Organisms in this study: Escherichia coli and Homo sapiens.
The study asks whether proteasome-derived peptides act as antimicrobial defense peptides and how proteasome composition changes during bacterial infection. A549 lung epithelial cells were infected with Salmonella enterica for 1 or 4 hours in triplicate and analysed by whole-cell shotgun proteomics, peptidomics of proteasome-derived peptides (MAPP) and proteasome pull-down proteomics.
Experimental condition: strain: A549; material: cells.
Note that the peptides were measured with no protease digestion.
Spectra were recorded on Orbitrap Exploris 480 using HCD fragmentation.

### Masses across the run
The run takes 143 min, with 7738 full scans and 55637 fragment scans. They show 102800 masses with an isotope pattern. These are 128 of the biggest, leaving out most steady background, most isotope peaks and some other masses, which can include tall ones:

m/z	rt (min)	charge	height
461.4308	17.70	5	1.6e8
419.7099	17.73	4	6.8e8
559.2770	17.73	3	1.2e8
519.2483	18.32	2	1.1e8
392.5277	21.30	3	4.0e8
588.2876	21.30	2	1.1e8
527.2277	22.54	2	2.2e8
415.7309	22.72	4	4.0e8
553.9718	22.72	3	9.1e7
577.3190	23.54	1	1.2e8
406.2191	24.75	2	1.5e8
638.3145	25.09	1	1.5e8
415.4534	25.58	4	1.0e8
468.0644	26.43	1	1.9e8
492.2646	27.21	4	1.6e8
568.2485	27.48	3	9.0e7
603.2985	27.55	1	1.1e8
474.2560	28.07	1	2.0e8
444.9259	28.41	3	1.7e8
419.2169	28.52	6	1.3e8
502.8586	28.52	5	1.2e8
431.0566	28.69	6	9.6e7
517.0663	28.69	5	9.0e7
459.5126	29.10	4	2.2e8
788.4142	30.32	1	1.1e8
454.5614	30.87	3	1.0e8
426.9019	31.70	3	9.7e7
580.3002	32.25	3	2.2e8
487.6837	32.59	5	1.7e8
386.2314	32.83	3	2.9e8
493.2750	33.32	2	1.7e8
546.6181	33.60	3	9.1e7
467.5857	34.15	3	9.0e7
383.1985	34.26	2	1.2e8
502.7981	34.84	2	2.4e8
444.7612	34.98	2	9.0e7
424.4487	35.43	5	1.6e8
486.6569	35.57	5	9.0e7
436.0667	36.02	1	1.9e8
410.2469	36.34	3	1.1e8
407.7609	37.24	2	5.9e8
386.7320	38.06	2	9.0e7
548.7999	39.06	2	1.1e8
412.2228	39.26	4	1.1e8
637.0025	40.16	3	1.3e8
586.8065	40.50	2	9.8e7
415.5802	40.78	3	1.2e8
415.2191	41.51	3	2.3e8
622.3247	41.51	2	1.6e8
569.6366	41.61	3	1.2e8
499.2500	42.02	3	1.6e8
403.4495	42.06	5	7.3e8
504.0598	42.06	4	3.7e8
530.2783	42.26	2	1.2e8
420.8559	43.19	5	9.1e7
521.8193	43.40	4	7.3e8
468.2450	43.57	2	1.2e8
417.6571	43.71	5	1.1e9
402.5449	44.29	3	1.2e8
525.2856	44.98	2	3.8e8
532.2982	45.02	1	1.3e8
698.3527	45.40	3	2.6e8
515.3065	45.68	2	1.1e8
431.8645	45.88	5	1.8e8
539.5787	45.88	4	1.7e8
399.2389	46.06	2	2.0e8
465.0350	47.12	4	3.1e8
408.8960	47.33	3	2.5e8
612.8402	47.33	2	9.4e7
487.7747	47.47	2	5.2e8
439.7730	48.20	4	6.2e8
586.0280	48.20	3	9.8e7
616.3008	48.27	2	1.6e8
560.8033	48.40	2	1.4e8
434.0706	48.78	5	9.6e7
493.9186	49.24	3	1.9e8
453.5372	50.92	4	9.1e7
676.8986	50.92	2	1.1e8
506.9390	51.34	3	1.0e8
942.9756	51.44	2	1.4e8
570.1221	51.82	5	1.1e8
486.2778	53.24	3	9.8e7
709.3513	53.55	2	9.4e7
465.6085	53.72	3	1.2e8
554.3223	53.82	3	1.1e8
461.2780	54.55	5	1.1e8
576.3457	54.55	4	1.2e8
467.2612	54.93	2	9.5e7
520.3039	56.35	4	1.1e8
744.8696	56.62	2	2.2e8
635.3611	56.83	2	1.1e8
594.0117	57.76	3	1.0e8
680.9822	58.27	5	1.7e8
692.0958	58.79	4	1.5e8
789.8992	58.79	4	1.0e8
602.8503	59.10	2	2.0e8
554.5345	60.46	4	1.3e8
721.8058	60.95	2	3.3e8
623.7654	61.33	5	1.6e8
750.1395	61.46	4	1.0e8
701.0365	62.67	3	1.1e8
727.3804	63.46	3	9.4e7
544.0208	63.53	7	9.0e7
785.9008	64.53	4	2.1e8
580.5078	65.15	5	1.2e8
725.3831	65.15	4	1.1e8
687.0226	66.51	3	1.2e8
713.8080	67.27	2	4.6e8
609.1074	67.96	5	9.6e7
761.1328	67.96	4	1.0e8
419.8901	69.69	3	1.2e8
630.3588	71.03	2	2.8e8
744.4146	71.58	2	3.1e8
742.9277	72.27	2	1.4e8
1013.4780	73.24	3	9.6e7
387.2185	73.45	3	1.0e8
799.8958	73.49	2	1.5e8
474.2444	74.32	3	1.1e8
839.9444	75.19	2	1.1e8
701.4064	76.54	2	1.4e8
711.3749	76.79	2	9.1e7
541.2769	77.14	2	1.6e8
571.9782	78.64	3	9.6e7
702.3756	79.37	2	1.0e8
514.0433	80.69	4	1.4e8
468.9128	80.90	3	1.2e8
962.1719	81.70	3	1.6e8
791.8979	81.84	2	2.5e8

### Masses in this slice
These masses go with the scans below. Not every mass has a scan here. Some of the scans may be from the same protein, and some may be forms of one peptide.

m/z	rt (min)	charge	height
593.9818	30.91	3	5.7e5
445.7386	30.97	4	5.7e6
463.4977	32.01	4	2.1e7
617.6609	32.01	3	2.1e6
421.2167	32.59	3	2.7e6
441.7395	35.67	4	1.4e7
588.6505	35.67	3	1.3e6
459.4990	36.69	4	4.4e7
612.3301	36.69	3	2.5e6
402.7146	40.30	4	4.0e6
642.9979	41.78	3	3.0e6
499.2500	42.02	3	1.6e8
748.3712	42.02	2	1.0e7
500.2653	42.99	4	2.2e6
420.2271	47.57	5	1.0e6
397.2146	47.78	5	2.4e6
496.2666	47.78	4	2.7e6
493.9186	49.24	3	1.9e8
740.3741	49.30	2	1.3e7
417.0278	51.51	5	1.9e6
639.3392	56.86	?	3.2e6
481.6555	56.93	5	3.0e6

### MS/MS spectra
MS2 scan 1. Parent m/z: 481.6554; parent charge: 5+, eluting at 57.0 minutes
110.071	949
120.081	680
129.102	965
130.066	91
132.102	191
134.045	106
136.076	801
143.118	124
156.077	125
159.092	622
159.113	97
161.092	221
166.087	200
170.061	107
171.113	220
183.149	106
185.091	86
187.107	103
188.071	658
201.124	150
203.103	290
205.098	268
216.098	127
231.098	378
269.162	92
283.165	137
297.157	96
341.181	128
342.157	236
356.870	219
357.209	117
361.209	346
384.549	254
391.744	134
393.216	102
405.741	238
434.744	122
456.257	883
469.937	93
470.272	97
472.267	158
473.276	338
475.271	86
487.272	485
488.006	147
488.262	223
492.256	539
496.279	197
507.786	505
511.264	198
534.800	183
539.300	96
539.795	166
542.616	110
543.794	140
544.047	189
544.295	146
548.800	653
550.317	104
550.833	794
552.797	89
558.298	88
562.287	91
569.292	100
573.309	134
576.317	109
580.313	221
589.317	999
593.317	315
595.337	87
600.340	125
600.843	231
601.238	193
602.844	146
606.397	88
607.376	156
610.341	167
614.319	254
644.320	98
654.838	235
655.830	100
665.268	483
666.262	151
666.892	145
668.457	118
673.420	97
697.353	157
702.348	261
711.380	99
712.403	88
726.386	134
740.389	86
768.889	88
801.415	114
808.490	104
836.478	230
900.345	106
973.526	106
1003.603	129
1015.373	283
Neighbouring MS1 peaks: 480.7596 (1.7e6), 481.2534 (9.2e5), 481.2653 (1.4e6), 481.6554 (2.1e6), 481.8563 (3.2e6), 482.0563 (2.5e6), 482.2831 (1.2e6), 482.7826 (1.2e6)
Interpreted peaks: 205.098 is y1 | 342.157 is y2 | 472.267 is y7++ | 507.786 is y8++ | 589.317 is y9++ | 393.216 is y9+++ | 654.838 is y10++ | 711.380 is y11++ | 768.889 is y12++ | 456.257 is b4 | 593.317 is b5 | 361.209 is b6++ | 434.744 is b7++ | 492.256 is b8++ | 548.800 is b9++ | 614.319 is b10++ | 539.795 is b9-H2O++ | 110.071 is imm H | 120.081 is imm F | 136.076 is imm Y | 159.092 is imm W
Call: ARLDHKFDLMYAKRAFVHW, 0.99
Source protein: Tubulin alpha-1B chain (TUBA1B, P68363) (or a close relative)

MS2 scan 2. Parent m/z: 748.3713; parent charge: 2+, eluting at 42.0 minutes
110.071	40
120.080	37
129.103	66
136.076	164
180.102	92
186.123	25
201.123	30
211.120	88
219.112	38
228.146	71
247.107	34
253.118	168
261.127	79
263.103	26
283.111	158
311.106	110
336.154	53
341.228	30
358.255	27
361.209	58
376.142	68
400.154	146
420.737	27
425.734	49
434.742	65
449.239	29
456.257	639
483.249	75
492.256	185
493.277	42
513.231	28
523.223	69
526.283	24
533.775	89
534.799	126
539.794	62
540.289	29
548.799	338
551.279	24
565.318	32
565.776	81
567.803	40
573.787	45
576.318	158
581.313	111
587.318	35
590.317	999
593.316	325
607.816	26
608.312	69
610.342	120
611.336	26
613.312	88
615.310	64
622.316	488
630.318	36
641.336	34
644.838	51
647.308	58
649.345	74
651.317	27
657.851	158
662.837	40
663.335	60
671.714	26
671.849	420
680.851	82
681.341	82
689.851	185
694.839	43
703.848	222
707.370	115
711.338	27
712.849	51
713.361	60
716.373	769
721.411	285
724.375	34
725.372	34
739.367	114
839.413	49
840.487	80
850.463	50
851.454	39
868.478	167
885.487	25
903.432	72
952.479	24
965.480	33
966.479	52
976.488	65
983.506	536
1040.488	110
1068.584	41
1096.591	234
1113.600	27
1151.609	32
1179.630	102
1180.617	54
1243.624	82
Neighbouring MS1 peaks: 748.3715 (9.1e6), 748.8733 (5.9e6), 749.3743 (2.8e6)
Against scan 1, this peptide measures about 908.51 Da lighter. The peaks in common include scan 1's b4, b5, b6++, b7++, b8++ and b9++.
Interpreted peaks: 253.118 is y2 | 400.154 is y3 | 903.432 is y7 | 1040.488 is y8 | 712.849 is y11++ | 228.146 is b2 | 341.228 is b3 | 456.257 is b4 | 593.316 is b5 | 721.411 is b6 | 361.209 is b6++ | 868.478 is b7 | 434.742 is b7++ | 983.506 is b8 | 492.256 is b8++ | 1096.591 is b9 | 548.799 is b9++ | 1243.624 is b10 | 622.316 is b10++ | 703.848 is b11++ | 336.154 is y3-CH4SO | 449.239 is y4-CH4SO | 711.338 is y6-CH4SO | 976.488 is y8-CH4SO | 680.851 is y11-CH4SO++ | 211.120 is b2-NH3 | 850.463 is b7-H2O | 851.454 is b7-NH3 | 425.734 is b7-H2O++ | 966.479 is b8-NH3 | 483.249 is b8-H2O++ | 539.794 is b9-H2O++ | 540.289 is b9-NH3++ | 1179.630 is b10-CH4SO | 613.312 is b10-H2O++ | 694.839 is b11-H2O++ | 565.318 is a5 | 840.487 is a7 | 716.373 is precursor-CH4SO++ | 739.367 is precursor-H2O++ | 261.127 is int LM[Oxidation] | 263.103 is int FD | 283.111 is int M[Oxidation]Y-CO | 311.106 is int M[Oxidation]Y | 523.223 is int FDLM[Oxidation] | 110.071 is imm H | 120.080 is imm F | 136.076 is imm Y
Call: ARLDHKFDLM[Oxidation]YA, 0.99
Source protein: Tubulin alpha-1B chain (TUBA1B, P68363) (or a close relative)

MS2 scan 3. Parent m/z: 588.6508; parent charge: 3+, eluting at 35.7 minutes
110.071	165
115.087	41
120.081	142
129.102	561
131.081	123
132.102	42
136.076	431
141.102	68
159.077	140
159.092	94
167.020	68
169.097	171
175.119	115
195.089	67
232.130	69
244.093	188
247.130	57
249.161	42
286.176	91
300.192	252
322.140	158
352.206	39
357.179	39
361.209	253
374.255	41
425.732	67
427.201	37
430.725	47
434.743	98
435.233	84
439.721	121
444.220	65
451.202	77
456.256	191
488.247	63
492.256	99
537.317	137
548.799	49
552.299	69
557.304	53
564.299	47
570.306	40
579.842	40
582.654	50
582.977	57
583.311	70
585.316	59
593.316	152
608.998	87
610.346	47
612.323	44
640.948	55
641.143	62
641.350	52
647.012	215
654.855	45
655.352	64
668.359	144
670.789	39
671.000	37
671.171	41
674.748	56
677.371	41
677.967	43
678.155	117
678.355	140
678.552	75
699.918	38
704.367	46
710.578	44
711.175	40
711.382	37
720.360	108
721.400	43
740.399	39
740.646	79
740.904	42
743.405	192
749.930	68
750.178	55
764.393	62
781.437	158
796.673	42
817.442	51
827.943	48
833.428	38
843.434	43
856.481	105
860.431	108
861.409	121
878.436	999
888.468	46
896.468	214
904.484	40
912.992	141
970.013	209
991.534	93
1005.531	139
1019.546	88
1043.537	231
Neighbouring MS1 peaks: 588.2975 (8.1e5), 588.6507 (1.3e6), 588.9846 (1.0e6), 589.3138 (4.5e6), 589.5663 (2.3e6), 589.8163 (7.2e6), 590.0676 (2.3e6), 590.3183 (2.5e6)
Against scan 1, the neutral mass is about 640.31 Da lighter. Recurring here: that scan's b4, b5, b6++, b7++, b8++ and b9++.
Interpreted peaks: 175.119 is y1 | 374.255 is y3 | 537.317 is y4 | 668.359 is y5 | 781.437 is y6 | 896.468 is y7 | 1043.537 is y8 | 654.855 is y10++ | 456.256 is b4 | 593.316 is b5 | 361.209 is b6++ | 434.743 is b7++ | 492.256 is b8++ | 548.799 is b9++ | 352.206 is b6-H2O++ | 582.654 is precursor-H2O+++ | 582.977 is precursor-NH3+++ | 110.071 is imm H | 120.081 is imm F | 136.076 is imm Y | 583.311 is precursor-NH3+++ iso1 | 655.352 is y10++ iso1
Call: ARLDHKFDLMYAKR, 0.99
Source protein: Tubulin alpha-1B chain (TUBA1B, P68363) (or a close relative)

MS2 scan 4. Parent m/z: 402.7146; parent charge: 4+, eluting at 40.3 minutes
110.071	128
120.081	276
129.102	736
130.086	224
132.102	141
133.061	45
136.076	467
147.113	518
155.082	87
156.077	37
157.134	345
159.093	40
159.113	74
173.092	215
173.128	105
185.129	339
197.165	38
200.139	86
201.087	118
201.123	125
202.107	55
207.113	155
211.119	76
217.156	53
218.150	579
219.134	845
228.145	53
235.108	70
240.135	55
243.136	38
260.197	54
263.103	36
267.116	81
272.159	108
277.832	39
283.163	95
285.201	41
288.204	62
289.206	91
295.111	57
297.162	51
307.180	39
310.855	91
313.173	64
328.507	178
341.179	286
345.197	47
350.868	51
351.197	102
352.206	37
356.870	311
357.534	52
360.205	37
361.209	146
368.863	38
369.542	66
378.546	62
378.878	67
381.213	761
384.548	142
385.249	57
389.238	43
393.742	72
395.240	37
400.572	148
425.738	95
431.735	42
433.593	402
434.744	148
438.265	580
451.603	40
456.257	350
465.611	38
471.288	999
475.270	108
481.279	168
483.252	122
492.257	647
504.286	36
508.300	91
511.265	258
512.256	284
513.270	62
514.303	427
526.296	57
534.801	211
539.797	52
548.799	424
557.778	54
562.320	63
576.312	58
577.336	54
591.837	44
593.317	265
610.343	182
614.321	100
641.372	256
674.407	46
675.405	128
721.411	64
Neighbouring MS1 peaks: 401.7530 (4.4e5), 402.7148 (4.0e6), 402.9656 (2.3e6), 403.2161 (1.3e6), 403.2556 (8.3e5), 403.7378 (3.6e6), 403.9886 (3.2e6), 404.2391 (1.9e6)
Compared with scan 3, the neutral mass is about 156.10 Da lighter. Recurring here: scan 3's b4, b5, b6++, b7++, b8++ and b9++. Moved by the same mass: that scan's y3 to 218.150 (y2 here), y4 to 381.213 (y3 here), y5 to 512.256 (y4 here).
Interpreted peaks: 147.113 is y1 | 218.150 is y2 | 381.213 is y3 | 512.256 is y4 | 313.173 is y5++ | 228.145 is b2 | 456.257 is b4 | 593.317 is b5 | 297.162 is b5++ | 721.411 is b6 | 361.209 is b6++ | 434.744 is b7++ | 492.257 is b8++ | 328.507 is b8+++ | 548.799 is b9++ | 614.321 is b10++ | 129.102 is y1-H2O | 130.086 is y1-NH3 | 200.139 is y2-H2O | 201.123 is y2-NH3 | 211.119 is b2-NH3 | 352.206 is b6-H2O++ | 425.738 is b7-H2O++ | 483.252 is b8-H2O++ | 539.797 is b9-H2O++ | 504.286 is int KFDL | 110.071 is imm H | 120.081 is imm F | 136.076 is imm Y
Call: ARLDHKFDLMYAK, 0.99
Source protein: Tubulin alpha-1B chain (TUBA1B, P68363) (or a close relative)

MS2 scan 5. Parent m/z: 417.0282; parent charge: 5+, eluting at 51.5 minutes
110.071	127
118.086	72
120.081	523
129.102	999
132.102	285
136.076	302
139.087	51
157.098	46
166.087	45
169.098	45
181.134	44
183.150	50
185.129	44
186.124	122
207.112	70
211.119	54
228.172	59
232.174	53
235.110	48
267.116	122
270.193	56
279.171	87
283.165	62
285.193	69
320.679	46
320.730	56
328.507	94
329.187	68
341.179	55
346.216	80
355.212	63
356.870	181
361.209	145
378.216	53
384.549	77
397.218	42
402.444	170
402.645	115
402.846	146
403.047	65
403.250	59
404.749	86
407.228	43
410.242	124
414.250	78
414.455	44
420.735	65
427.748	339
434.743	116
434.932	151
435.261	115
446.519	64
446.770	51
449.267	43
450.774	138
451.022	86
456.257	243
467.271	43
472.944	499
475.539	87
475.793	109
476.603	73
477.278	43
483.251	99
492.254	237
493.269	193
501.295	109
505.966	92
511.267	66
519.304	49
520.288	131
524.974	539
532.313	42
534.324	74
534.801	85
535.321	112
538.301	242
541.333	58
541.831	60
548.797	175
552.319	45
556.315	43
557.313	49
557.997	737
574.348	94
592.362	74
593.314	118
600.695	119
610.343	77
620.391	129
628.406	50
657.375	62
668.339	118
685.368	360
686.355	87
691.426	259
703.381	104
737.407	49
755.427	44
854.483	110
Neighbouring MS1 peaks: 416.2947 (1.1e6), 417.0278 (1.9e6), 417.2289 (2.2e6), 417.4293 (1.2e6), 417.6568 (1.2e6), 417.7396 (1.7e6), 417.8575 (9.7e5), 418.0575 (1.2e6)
Relative to scan 3, the neutral mass is about 317.17 Da heavier. The peaks in common include scan 3's b4, b5, b6++, b7++, b8++ and b9++. Shifted by that mass: scan 3's y3 to 691.426 (y6 here), y4 to 854.483 (y7 here).
Interpreted peaks: 118.086 is y1 | 620.391 is y5 | 691.426 is y6 | 346.216 is y6++ | 854.483 is y7 | 427.748 is y7++ | 493.269 is y8++ | 456.257 is b4 | 593.314 is b5 | 361.209 is b6++ | 434.743 is b7++ | 492.254 is b8++ | 328.507 is b8+++ | 548.797 is b9++ | 211.119 is b2-NH3 | 483.251 is b8-H2O++ | 519.304 is int YAKR | 110.071 is imm H | 120.081 is imm F | 136.076 is imm Y
Call: ARLDHKFDLMYAKRAFV, 0.99
Source protein: Tubulin alpha-1B chain (TUBA1B, P68363) (or a close relative)

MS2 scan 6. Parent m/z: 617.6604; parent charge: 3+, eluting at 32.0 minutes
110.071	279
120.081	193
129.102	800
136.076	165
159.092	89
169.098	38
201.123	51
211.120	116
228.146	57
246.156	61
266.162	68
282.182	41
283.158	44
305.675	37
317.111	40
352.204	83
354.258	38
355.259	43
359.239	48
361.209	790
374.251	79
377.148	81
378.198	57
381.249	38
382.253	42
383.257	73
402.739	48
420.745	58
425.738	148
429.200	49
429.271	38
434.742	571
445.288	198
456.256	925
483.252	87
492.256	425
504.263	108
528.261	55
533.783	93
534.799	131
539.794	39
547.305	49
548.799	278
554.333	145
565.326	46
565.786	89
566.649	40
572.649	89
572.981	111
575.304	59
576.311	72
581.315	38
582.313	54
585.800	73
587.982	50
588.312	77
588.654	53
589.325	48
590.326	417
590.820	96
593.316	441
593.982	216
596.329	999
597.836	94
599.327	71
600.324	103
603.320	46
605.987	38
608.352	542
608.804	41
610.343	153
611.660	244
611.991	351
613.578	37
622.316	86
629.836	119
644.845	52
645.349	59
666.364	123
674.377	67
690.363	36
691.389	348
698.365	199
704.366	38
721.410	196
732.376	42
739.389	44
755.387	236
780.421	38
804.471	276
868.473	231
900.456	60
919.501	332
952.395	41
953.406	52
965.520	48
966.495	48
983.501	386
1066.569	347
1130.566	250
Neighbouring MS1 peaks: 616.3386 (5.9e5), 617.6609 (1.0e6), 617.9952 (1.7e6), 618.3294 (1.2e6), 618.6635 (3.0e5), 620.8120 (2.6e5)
Relative to scan 2, this peptide measures about 355.23 Da heavier. The peaks in common include that scan's b6, b6++, b7, b7++, b8, b8++, b9++ and b10++. Moved by the same mass: that scan's y2 to 608.352 (y5 here), y3 to 755.387 (y6 here).
Interpreted peaks: 246.156 is y2 | 374.251 is y3 | 445.288 is y4 | 608.352 is y5 | 755.387 is y6 | 378.198 is y6++ | 1130.566 is y9 | 565.786 is y9++ | 629.836 is y10++ | 698.365 is y11++ | 593.982 is y14+++ | 228.146 is b2 | 456.256 is b4 | 593.316 is b5 | 721.410 is b6 | 361.209 is b6++ | 868.473 is b7 | 434.742 is b7++ | 983.501 is b8 | 492.256 is b8++ | 548.799 is b9++ | 622.316 is b10++ | 691.389 is y6-CH4SO | 804.471 is y7-CH4SO | 919.501 is y8-CH4SO | 1066.569 is y9-CH4SO | 597.836 is y10-CH4SO++ | 666.364 is y11-CH4SO++ | 211.120 is b2-NH3 | 575.304 is b5-H2O | 352.204 is b6-H2O++ | 425.738 is b7-H2O++ | 483.252 is b8-H2O++ | 539.794 is b9-H2O++ | 596.329 is precursor-CH4SO+++ | 611.660 is precursor-H2O+++ | 611.991 is precursor-NH3+++ | 266.162 is int HK | 110.071 is imm H | 120.081 is imm F | 136.076 is imm Y
Call: ARLDHKFDLM[Oxidation]YAKRA, 0.99
Source protein: Tubulin alpha-1B chain (TUBA1B, P68363) (or a close relative)

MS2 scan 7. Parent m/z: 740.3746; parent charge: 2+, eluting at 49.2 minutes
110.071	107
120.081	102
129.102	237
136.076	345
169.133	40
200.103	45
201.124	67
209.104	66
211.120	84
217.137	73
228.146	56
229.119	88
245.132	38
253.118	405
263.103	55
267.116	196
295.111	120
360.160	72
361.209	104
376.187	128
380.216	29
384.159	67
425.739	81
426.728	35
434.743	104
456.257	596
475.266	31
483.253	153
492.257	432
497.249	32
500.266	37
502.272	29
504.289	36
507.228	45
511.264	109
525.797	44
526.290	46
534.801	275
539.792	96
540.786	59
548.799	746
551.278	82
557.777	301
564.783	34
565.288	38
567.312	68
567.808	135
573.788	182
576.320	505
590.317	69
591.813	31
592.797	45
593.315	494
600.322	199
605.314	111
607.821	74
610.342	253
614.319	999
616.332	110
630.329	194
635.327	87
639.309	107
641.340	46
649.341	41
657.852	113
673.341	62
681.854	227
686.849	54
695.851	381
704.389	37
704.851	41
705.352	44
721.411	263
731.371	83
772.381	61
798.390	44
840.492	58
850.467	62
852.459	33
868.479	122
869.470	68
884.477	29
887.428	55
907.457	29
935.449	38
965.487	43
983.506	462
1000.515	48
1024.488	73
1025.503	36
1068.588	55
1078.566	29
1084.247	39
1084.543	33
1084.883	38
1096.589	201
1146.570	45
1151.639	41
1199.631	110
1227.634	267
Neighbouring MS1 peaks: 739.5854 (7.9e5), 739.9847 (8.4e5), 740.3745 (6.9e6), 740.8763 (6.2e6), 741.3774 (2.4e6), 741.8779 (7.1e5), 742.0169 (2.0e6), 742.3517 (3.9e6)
Against scan 2, this peptide measures about 15.99 Da lighter. Recurring here: scan 2's b6++, b7, b7++, b8, b8++, b9, b9++ and y2. Shifted by that mass, divided by the ion's charge: that scan's b10 to 1227.634, b10++ to 614.319, b11++ to 695.851, y3 to 384.159, y7 to 887.428.
Interpreted peaks: 253.118 is y2 | 384.159 is y3 | 887.428 is y7 | 1024.488 is y8 | 704.851 is y11++ | 228.146 is b2 | 456.257 is b4 | 593.315 is b5 | 721.411 is b6 | 361.209 is b6++ | 868.479 is b7 | 434.743 is b7++ | 983.506 is b8 | 492.257 is b8++ | 1096.589 is b9 | 548.799 is b9++ | 1227.634 is b10 | 614.319 is b10++ | 695.851 is b11++ | 211.120 is b2-NH3 | 704.389 is b6-NH3 | 850.467 is b7-H2O | 425.739 is b7-H2O++ | 965.487 is b8-H2O | 483.253 is b8-H2O++ | 539.792 is b9-H2O++ | 605.314 is b10-H2O++ | 686.849 is b11-H2O++ | 1068.588 is a9 | 1199.631 is a10 | 731.371 is precursor-H2O++ | 201.124 is int LD-CO | 217.137 is int LM-CO | 229.119 is int LD | 245.132 is int LM | 263.103 is int FD | 267.116 is int MY-CO | 295.111 is int MY | 360.160 is int DLM | 376.187 is int FDL | 507.228 is int FDLM | 110.071 is imm H | 120.081 is imm F | 136.076 is imm Y | 705.352 is y11++ iso1
Call: ARLDHKFDLMYA, 0.99
Source protein: Tubulin alpha-1B chain (TUBA1B, P68363) (or a close relative)

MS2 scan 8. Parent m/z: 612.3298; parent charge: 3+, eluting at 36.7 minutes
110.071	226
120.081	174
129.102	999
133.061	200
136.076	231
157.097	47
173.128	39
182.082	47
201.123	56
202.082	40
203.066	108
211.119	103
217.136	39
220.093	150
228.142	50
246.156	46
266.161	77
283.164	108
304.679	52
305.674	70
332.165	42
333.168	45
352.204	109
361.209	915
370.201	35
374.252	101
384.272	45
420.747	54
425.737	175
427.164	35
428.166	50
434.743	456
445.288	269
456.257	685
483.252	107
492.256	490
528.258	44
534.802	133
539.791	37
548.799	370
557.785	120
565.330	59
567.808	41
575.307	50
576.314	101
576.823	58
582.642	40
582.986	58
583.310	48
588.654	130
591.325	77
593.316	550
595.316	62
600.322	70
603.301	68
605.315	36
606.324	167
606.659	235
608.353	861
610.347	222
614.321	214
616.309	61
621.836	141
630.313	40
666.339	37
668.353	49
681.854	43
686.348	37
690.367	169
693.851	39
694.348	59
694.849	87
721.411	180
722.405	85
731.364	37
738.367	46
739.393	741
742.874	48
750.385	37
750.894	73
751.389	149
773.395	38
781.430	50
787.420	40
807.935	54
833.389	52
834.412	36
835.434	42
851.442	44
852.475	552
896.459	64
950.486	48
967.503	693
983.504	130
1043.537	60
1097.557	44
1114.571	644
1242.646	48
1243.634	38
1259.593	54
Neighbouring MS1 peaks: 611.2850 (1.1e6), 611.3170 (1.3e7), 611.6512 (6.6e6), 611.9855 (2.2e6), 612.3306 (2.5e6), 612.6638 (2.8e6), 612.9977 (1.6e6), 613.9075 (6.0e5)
Compared with scan 6, this peptide measures about 15.99 Da lighter. The peaks in common include that scan's b7++, b8, b8++, b9++, y2, y3, y4 and y5. Moved by the same mass, divided by the ion's charge: that scan's b10++ to 614.321, y6 to 739.393, y6++ to 370.201, y9 to 1114.571, y9++ to 557.785.
Interpreted peaks: 246.156 is y2 | 374.252 is y3 | 445.288 is y4 | 608.353 is y5 | 304.679 is y5++ | 739.393 is y6 | 370.201 is y6++ | 852.475 is y7 | 967.503 is y8 | 1114.571 is y9 | 557.785 is y9++ | 621.836 is y10++ | 690.367 is y11++ | 588.654 is y14+++ | 456.257 is b4 | 593.316 is b5 | 721.411 is b6 | 361.209 is b6++ | 434.743 is b7++ | 983.504 is b8 | 492.256 is b8++ | 548.799 is b9++ | 614.321 is b10++ | 731.364 is b12++ | 591.325 is y5-NH3 | 681.854 is y11-NH3++ | 211.119 is b2-NH3 | 575.307 is b5-H2O | 352.204 is b6-H2O++ | 425.737 is b7-H2O++ | 483.252 is b8-H2O++ | 539.791 is b9-H2O++ | 605.315 is b10-H2O++ | 606.324 is precursor-H2O+++ | 606.659 is precursor-NH3+++ | 266.161 is int HK | 528.258 is int DHKF | 110.071 is imm H | 120.081 is imm F | 136.076 is imm Y
Call: ARLDHKFDLMYAKRA, 0.99
Source protein: Tubulin alpha-1B chain (TUBA1B, P68363) (or a close relative)

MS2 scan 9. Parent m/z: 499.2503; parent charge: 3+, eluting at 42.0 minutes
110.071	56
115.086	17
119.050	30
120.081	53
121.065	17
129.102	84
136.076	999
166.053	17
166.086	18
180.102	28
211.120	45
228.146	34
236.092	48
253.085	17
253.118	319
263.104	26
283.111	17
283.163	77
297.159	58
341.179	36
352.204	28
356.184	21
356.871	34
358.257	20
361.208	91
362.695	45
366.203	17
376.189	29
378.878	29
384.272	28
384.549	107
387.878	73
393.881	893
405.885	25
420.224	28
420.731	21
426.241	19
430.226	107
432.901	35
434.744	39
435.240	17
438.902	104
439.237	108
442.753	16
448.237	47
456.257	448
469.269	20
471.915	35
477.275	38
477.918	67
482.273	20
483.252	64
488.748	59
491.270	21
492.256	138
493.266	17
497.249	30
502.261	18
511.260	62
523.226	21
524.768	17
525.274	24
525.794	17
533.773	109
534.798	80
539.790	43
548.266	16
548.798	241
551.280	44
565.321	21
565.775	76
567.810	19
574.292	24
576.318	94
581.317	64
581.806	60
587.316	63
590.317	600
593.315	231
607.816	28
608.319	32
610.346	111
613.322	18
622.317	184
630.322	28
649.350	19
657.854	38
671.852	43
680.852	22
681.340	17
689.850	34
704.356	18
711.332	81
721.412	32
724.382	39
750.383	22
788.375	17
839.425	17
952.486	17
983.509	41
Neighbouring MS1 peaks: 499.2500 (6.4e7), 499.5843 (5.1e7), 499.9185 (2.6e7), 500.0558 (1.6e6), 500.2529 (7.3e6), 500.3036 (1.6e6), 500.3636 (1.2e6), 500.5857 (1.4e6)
Same neutral mass as scan 2, at another charge and at about the same time. The peaks in common include that scan's b6, b6++, b7++, b8, b8++, b9++, b10++ and y2.
Interpreted peaks: 253.118 is y2 | 228.146 is b2 | 456.257 is b4 | 593.315 is b5 | 297.159 is b5++ | 721.412 is b6 | 361.208 is b6++ | 434.744 is b7++ | 983.509 is b8 | 492.256 is b8++ | 548.798 is b9++ | 622.317 is b10++ | 711.332 is y6-CH4SO | 839.425 is y7-CH4SO | 211.120 is b2-NH3 | 352.204 is b6-H2O++ | 483.252 is b8-H2O++ | 539.790 is b9-H2O++ | 565.321 is a5 | 477.918 is precursor-CH4SO+++ | 263.104 is int FD | 376.189 is int FDL | 523.226 is int FDLM[Oxidation] | 110.071 is imm H | 120.081 is imm F | 136.076 is imm Y
Call: ARLDHKFDLM[Oxidation]YA, 0.99
Source protein: Tubulin alpha-1B chain (TUBA1B, P68363) (or a close relative)

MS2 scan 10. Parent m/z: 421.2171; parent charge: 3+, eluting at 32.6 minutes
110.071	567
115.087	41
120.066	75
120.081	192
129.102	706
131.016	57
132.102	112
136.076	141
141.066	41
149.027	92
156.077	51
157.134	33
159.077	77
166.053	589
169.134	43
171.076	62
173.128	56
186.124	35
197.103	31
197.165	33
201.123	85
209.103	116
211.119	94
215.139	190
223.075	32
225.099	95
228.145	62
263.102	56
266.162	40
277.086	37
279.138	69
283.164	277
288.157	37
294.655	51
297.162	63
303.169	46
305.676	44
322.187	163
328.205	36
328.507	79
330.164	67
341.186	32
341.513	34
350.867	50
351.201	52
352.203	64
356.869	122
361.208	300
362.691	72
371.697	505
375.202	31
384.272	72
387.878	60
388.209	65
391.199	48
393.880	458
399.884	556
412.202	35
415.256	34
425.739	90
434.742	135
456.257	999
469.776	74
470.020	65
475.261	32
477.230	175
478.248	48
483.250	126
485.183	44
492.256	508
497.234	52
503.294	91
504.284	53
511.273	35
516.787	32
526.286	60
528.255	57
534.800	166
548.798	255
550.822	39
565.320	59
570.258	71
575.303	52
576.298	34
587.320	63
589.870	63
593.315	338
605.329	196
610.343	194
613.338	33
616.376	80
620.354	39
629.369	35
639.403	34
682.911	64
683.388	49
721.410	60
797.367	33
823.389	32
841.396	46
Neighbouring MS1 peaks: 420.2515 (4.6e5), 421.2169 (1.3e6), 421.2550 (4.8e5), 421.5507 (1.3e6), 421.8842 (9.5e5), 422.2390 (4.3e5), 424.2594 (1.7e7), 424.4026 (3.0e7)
Relative to scan 2, the neutral mass is about 234.10 Da lighter. Recurring here: scan 2's b2, b4, b5, b6, b6++, b7++, b8++ and b9++. Moved by the same mass: scan 2's y3 to 166.053 (y1 here).
Interpreted peaks: 166.053 is y1 | 279.138 is y2 | 228.145 is b2 | 456.257 is b4 | 593.315 is b5 | 297.162 is b5++ | 721.410 is b6 | 361.208 is b6++ | 434.742 is b7++ | 492.256 is b8++ | 548.798 is b9++ | 215.139 is y2-CH4SO | 330.164 is y3-CH4SO | 605.329 is y5-CH4SO | 211.119 is b2-NH3 | 575.303 is b5-H2O | 288.157 is b5-H2O++ | 352.203 is b6-H2O++ | 425.739 is b7-H2O++ | 483.250 is b8-H2O++ | 565.320 is a5 | 399.884 is precursor-CH4SO+++ | 391.199 is int KFD | 504.284 is int KFDL | 528.255 is int DHKF | 110.071 is imm H | 120.081 is imm F
Call: ARLDHKFDLM[Oxidation], 0.99
Source protein: Tubulin alpha-1B chain (TUBA1B, P68363) (or a close relative)

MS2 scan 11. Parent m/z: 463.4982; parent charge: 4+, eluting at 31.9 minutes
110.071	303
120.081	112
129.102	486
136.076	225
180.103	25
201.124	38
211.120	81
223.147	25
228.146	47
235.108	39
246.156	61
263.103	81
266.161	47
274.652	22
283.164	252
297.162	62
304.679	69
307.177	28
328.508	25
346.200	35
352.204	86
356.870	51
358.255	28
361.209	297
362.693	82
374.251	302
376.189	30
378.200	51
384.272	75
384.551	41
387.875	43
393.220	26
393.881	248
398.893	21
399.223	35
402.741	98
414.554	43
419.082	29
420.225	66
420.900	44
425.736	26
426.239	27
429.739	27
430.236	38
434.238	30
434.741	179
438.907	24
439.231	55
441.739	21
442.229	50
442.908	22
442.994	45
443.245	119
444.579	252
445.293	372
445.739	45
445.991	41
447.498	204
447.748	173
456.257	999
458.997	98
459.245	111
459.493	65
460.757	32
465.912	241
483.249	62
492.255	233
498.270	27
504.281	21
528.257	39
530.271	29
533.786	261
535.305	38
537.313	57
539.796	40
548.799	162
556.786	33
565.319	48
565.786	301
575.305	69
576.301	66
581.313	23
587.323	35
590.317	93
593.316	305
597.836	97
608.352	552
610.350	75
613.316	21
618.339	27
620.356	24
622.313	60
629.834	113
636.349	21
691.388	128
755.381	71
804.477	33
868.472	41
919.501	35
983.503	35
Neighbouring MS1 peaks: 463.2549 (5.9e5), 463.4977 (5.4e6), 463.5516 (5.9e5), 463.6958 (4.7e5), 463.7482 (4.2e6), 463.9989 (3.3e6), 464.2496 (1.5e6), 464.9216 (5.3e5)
Same neutral mass as scan 6, at another charge and at about the same time. Recurring here: that scan's y2, y3, y4, y5, y6, y6++, y9++ and y10++.
Interpreted peaks: 246.156 is y2 | 374.251 is y3 | 445.293 is y4 | 223.147 is y4++ | 608.352 is y5 | 304.679 is y5++ | 755.381 is y6 | 378.200 is y6++ | 565.786 is y9++ | 629.834 is y10++ | 420.225 is y10+++ | 465.912 is y11+++ | 445.739 is y14++++ | 228.146 is b2 | 456.257 is b4 | 593.316 is b5 | 297.162 is b5++ | 361.209 is b6++ | 868.472 is b7 | 434.741 is b7++ | 983.503 is b8 | 492.255 is b8++ | 328.508 is b8+++ | 548.799 is b9++ | 622.313 is b10++ | 691.388 is y6-CH4SO | 346.200 is y6-CH4SO++ | 804.477 is y7-CH4SO | 919.501 is y8-CH4SO | 533.786 is y9-CH4SO++ | 556.786 is y9-H2O++ | 597.836 is y10-CH4SO++ | 211.120 is b2-NH3 | 439.231 is b4-NH3 | 575.305 is b5-H2O | 352.204 is b6-H2O++ | 425.736 is b7-H2O++ | 483.249 is b8-H2O++ | 539.796 is b9-H2O++ | 613.316 is b10-H2O++ | 565.319 is a5 | 447.498 is precursor-CH4SO++++ | 458.997 is precursor-H2O++++ | 459.245 is precursor-NH3++++ | 235.108 is int YA | 263.103 is int FD | 266.161 is int HK | 376.189 is int FDL | 504.281 is int KFDL | 528.257 is int DHKF | 110.071 is imm H | 120.081 is imm F | 136.076 is imm Y | 426.239 is b7-H2O++ iso1 | 445.991 is y14++++ iso1 | 447.748 is precursor-CH4SO++++ iso1 | 459.493 is precursor-NH3++++ iso1
Call: ARLDHKFDLM[Oxidation]YAKRA, 0.99
Source protein: Tubulin alpha-1B chain (TUBA1B, P68363) (or a close relative)

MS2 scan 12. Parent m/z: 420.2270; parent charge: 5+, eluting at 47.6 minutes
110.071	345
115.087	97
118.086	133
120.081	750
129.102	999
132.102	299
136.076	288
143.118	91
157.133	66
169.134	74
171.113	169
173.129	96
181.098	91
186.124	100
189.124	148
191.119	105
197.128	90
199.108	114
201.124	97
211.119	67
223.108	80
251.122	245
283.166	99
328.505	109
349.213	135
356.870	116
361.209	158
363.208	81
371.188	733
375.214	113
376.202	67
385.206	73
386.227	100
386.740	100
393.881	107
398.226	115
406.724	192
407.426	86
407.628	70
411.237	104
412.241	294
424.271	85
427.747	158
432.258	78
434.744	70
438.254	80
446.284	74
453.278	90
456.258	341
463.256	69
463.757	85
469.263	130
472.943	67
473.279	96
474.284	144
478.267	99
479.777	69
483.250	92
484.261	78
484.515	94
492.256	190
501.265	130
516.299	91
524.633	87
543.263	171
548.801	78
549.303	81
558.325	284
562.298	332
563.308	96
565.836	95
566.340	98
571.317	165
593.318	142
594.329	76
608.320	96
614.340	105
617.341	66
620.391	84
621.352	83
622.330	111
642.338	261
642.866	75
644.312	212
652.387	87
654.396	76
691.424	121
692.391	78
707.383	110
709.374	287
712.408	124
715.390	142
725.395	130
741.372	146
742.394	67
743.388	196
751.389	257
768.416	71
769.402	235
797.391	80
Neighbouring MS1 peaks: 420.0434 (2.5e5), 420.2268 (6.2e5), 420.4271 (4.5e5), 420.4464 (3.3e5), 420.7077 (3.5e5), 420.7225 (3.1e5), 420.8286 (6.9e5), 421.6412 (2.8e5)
Compared with scan 5, the neutral mass is about 15.99 Da heavier. Recurring here: that scan's b7++, b8++, b8+++, b9++, y1, y5, y6 and y7++. Moved by the same mass, divided by the ion's charge: that scan's y8++ to 501.265.
Interpreted peaks: 118.086 is y1 | 620.391 is y5 | 691.424 is y6 | 427.747 is y7++ | 501.265 is y8++ | 456.258 is b4 | 593.318 is b5 | 361.209 is b6++ | 434.744 is b7++ | 492.256 is b8++ | 328.505 is b8+++ | 548.801 is b9++ | 474.284 is y4-H2O | 469.263 is y8-CH4SO++ | 549.303 is y9-NH3++ | 211.119 is b2-NH3 | 483.250 is b8-H2O++ | 407.426 is precursor-CH4SO^5 | 375.214 is int RAF | 110.071 is imm H | 120.081 is imm F | 136.076 is imm Y | 407.628 is precursor-CH4SO^5 iso1
Call: ARLDHKFDLM[Oxidation]YAKRAFV, 0.99
Source protein: Tubulin alpha-1B chain (TUBA1B, P68363) (or a close relative)

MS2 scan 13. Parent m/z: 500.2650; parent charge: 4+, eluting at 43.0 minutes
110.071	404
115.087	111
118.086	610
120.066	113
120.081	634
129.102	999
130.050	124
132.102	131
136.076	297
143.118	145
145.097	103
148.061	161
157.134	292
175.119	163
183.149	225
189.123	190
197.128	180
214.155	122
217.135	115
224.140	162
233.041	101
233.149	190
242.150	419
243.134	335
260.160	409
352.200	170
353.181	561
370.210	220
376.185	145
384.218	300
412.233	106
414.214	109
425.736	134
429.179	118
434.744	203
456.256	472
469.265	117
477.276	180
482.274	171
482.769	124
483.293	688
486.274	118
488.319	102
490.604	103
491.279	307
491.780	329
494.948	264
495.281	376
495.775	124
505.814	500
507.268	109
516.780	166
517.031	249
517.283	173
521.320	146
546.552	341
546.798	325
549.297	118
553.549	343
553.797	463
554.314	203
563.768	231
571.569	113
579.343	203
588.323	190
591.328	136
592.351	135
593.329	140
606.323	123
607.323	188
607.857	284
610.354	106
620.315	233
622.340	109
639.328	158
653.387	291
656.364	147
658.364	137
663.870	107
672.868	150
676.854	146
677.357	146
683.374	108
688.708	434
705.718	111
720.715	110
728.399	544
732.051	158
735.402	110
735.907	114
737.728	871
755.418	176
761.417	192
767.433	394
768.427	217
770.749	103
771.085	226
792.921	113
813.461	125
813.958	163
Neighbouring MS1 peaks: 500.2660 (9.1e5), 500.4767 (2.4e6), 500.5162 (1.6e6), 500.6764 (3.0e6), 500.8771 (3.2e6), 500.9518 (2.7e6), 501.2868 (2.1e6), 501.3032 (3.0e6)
Relative to scan 12, this peptide measures about 99.07 Da lighter. Recurring here: scan 12's b4 and b7++. Moved by the same mass: scan 12's y5 to 521.320 (y4 here), y6 to 592.351 (y5 here).
Interpreted peaks: 521.320 is y4 | 592.351 is y5 | 755.418 is y6 | 639.328 is y10++ | 456.256 is b4 | 434.744 is b7++ | 607.323 is y10-CH4SO++ | 352.200 is b6-H2O++ | 425.736 is b7-H2O++ | 110.071 is imm H | 120.081 is imm F | 136.076 is imm Y
Call: ARLDHKFDLM[Oxidation]YAKRAF, 0.90
Source protein: Tubulin alpha-1B chain (TUBA1B, P68363) (or a close relative)

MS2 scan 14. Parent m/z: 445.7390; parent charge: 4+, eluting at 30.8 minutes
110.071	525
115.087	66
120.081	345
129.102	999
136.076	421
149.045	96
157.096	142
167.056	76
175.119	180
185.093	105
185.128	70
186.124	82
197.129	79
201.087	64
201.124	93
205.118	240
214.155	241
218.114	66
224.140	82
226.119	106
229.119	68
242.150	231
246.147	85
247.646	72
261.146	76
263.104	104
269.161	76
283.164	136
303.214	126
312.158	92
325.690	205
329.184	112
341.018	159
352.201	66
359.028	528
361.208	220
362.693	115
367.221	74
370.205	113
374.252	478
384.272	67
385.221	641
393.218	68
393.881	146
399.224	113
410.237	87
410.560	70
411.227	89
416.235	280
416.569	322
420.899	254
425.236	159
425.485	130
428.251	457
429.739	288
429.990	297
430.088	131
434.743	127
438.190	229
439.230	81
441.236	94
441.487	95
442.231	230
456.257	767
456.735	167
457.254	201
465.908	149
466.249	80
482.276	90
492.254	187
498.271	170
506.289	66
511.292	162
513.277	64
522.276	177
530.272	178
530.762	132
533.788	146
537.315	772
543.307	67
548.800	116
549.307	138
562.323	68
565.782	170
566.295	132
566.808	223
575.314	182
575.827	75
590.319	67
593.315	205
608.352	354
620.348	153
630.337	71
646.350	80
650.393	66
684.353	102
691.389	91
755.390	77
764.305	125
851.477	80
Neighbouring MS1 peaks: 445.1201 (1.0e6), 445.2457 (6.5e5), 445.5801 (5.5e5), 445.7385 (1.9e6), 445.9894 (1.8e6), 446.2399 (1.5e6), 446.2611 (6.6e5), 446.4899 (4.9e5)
Compared with scan 3, this peptide measures about 16.00 Da heavier. Shared peaks include that scan's b5, b6++, b7++, b8++, b9++, y1, y3 and y4. Moved by the same mass: that scan's y5 to 684.353.
Interpreted peaks: 175.119 is y1 | 303.214 is y2 | 374.252 is y3 | 537.315 is y4 | 269.161 is y4++ | 684.353 is y5 | 399.224 is y6++ | 456.735 is y7++ | 530.272 is y8++ | 442.231 is y10+++ | 456.257 is b4 | 593.315 is b5 | 361.208 is b6++ | 434.743 is b7++ | 492.254 is b8++ | 548.800 is b9++ | 620.348 is y5-CH4SO | 367.221 is y6-CH4SO++ | 498.271 is y8-CH4SO++ | 439.230 is b4-NH3 | 352.201 is b6-H2O++ | 429.739 is precursor-CH4SO++++ | 441.236 is precursor-H2O++++ | 441.487 is precursor-NH3++++ | 385.221 is int RLD | 522.276 is int RLDH | 110.071 is imm H | 120.081 is imm F | 136.076 is imm Y | 429.990 is precursor-CH4SO++++ iso1 | 549.307 is b9++ iso1
Call: ARLDHKFDLM[Oxidation]YAKR, 0.99
Source protein: Tubulin alpha-1B chain (TUBA1B, P68363) (or a close relative)

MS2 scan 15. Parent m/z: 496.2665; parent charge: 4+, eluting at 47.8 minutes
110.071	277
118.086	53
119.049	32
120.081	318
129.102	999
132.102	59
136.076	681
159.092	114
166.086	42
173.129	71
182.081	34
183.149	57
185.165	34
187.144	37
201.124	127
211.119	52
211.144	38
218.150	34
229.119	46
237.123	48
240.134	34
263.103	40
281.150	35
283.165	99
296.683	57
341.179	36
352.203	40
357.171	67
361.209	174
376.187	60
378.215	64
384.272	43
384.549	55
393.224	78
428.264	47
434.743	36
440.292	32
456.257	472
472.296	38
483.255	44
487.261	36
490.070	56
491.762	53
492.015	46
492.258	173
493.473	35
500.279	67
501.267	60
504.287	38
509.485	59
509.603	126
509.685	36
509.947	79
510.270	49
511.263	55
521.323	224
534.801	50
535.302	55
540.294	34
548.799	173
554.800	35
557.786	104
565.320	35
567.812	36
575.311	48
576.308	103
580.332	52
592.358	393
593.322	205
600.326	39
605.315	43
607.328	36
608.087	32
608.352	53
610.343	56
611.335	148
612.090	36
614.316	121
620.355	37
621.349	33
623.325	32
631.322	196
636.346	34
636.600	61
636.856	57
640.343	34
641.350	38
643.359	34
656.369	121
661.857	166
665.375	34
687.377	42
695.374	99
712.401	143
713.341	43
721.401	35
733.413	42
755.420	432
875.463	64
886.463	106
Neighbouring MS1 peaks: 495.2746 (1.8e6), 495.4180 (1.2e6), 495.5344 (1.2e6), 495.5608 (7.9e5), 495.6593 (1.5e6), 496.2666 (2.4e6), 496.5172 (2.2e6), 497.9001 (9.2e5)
Relative to scan 13, this peptide measures about 15.99 Da lighter. Recurring here: scan 13's b4, b7++, y4, y5 and y6. Shifted by that mass, divided by the ion's charge: scan 13's y10++ to 631.322.
Interpreted peaks: 166.086 is y1 | 237.123 is y2 | 393.224 is y3 | 521.323 is y4 | 592.358 is y5 | 296.683 is y5++ | 755.420 is y6 | 378.215 is y6++ | 886.463 is y7 | 500.279 is y8++ | 557.786 is y9++ | 631.322 is y10++ | 695.374 is y11++ | 509.603 is y12+++ | 456.257 is b4 | 593.322 is b5 | 721.401 is b6 | 361.209 is b6++ | 434.743 is b7++ | 492.258 is b8++ | 548.799 is b9++ | 614.316 is b10++ | 504.287 is y4-NH3 | 211.119 is b2-NH3 | 575.311 is b5-H2O | 352.203 is b6-H2O++ | 483.255 is b8-H2O++ | 540.294 is b9-NH3++ | 605.315 is b10-H2O++ | 428.264 is a4 | 565.320 is a5 | 491.762 is precursor-H2O++++ | 492.015 is precursor-NH3++++ | 201.124 is int LD-CO | 229.119 is int LD | 263.103 is int FD | 376.187 is int FDL | 110.071 is imm H | 120.081 is imm F | 136.076 is imm Y
Call: ARLDHKFDLMYAKRAF, 0.99
Source protein: Tubulin alpha-1B chain (TUBA1B, P68363) (or a close relative)

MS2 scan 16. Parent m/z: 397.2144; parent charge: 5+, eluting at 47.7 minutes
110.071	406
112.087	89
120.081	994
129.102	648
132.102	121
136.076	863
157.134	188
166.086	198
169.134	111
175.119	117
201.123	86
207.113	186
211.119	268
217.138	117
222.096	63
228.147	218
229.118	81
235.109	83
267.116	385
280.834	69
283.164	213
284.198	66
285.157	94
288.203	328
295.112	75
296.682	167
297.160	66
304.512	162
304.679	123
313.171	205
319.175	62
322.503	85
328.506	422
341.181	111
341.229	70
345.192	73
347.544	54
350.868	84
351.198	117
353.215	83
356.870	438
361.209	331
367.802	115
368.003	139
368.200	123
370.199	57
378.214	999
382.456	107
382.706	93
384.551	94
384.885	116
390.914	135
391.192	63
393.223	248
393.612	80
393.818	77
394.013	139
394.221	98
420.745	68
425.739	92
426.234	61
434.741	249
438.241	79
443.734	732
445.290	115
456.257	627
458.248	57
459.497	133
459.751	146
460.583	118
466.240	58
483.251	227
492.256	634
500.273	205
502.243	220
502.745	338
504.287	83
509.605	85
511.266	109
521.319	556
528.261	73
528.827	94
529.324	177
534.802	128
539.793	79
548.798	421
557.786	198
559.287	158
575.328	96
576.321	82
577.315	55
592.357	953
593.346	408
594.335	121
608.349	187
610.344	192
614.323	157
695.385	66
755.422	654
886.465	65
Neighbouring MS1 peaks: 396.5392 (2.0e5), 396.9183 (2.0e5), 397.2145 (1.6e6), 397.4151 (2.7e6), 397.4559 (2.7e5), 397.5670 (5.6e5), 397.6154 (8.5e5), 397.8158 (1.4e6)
Same neutral mass as scan 15, at another charge and at about the same time. Shared peaks include scan 15's y5, y5++, y6, y6++, y7, y8++, y9++ and y12+++.
Interpreted peaks: 166.086 is y1 | 393.223 is y3 | 521.319 is y4 | 592.357 is y5 | 296.682 is y5++ | 755.422 is y6 | 378.214 is y6++ | 886.465 is y7 | 443.734 is y7++ | 500.273 is y8++ | 557.786 is y9++ | 509.605 is y12+++ | 228.147 is b2 | 341.229 is b3 | 456.257 is b4 | 297.160 is b5++ | 361.209 is b6++ | 434.741 is b7++ | 492.256 is b8++ | 328.506 is b8+++ | 548.798 is b9++ | 614.323 is b10++ | 504.287 is y4-NH3 | 575.328 is y5-NH3 | 211.119 is b2-NH3 | 438.241 is b4-H2O | 425.739 is b7-H2O++ | 426.234 is b7-NH3++ | 483.251 is b8-H2O++ | 539.793 is b9-H2O++ | 393.612 is precursor-H2O^5 | 201.123 is int LD-CO | 207.113 is int YA-CO | 229.118 is int LD | 235.109 is int YA | 267.116 is int MY-CO | 295.112 is int MY | 110.071 is imm H | 112.087 is imm R-NH3 | 120.081 is imm F | 136.076 is imm Y
Call: ARLDHKFDLMYAKRAF, 0.99
Source protein: Tubulin alpha-1B chain (TUBA1B, P68363) (or a close relative)

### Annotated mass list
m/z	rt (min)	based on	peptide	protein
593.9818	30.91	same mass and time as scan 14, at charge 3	ARLDHKFDLM[Oxidation]YAKR	TUBA1B (or a close relative)
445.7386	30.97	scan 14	ARLDHKFDLM[Oxidation]YAKR	TUBA1B (or a close relative)
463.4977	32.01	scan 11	ARLDHKFDLM[Oxidation]YAKRA	TUBA1B (or a close relative)
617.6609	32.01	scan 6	ARLDHKFDLM[Oxidation]YAKRA	TUBA1B (or a close relative)
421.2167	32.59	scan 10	ARLDHKFDLM[Oxidation]	TUBA1B (or a close relative)
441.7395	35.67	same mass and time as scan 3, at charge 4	ARLDHKFDLMYAKR	TUBA1B (or a close relative)
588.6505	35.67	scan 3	ARLDHKFDLMYAKR	TUBA1B (or a close relative)
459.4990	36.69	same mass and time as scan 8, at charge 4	ARLDHKFDLMYAKRA	TUBA1B (or a close relative)
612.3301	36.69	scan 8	ARLDHKFDLMYAKRA	TUBA1B (or a close relative)
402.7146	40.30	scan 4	ARLDHKFDLMYAK	TUBA1B (or a close relative)
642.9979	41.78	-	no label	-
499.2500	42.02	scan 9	ARLDHKFDLM[Oxidation]YA	TUBA1B (or a close relative)
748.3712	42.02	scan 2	ARLDHKFDLM[Oxidation]YA	TUBA1B (or a close relative)
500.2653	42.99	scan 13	ARLDHKFDLM[Oxidation]YAKRAF	TUBA1B (or a close relative)
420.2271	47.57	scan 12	ARLDHKFDLM[Oxidation]YAKRAFV	TUBA1B (or a close relative)
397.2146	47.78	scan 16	ARLDHKFDLMYAKRAF	TUBA1B (or a close relative)
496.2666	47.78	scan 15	ARLDHKFDLMYAKRAF	TUBA1B (or a close relative)
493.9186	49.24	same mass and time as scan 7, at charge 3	ARLDHKFDLMYA	TUBA1B (or a close relative)
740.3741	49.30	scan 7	ARLDHKFDLMYA	TUBA1B (or a close relative)
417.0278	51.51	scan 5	ARLDHKFDLMYAKRAFV	TUBA1B (or a close relative)
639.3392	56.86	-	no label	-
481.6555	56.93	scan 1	ARLDHKFDLMYAKRAFVHW	TUBA1B (or a close relative)

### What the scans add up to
- Scans 1, 2, 3, 4, 5, 6, 7, 8, 9, 10, 11, 12, 13, 14, 15 and 16: 8 peptides of Tubulin alpha-1B chain (TUBA1B, P68363). These scans cover residues 389-407 of its 451 residues. Each could also come from a close relative.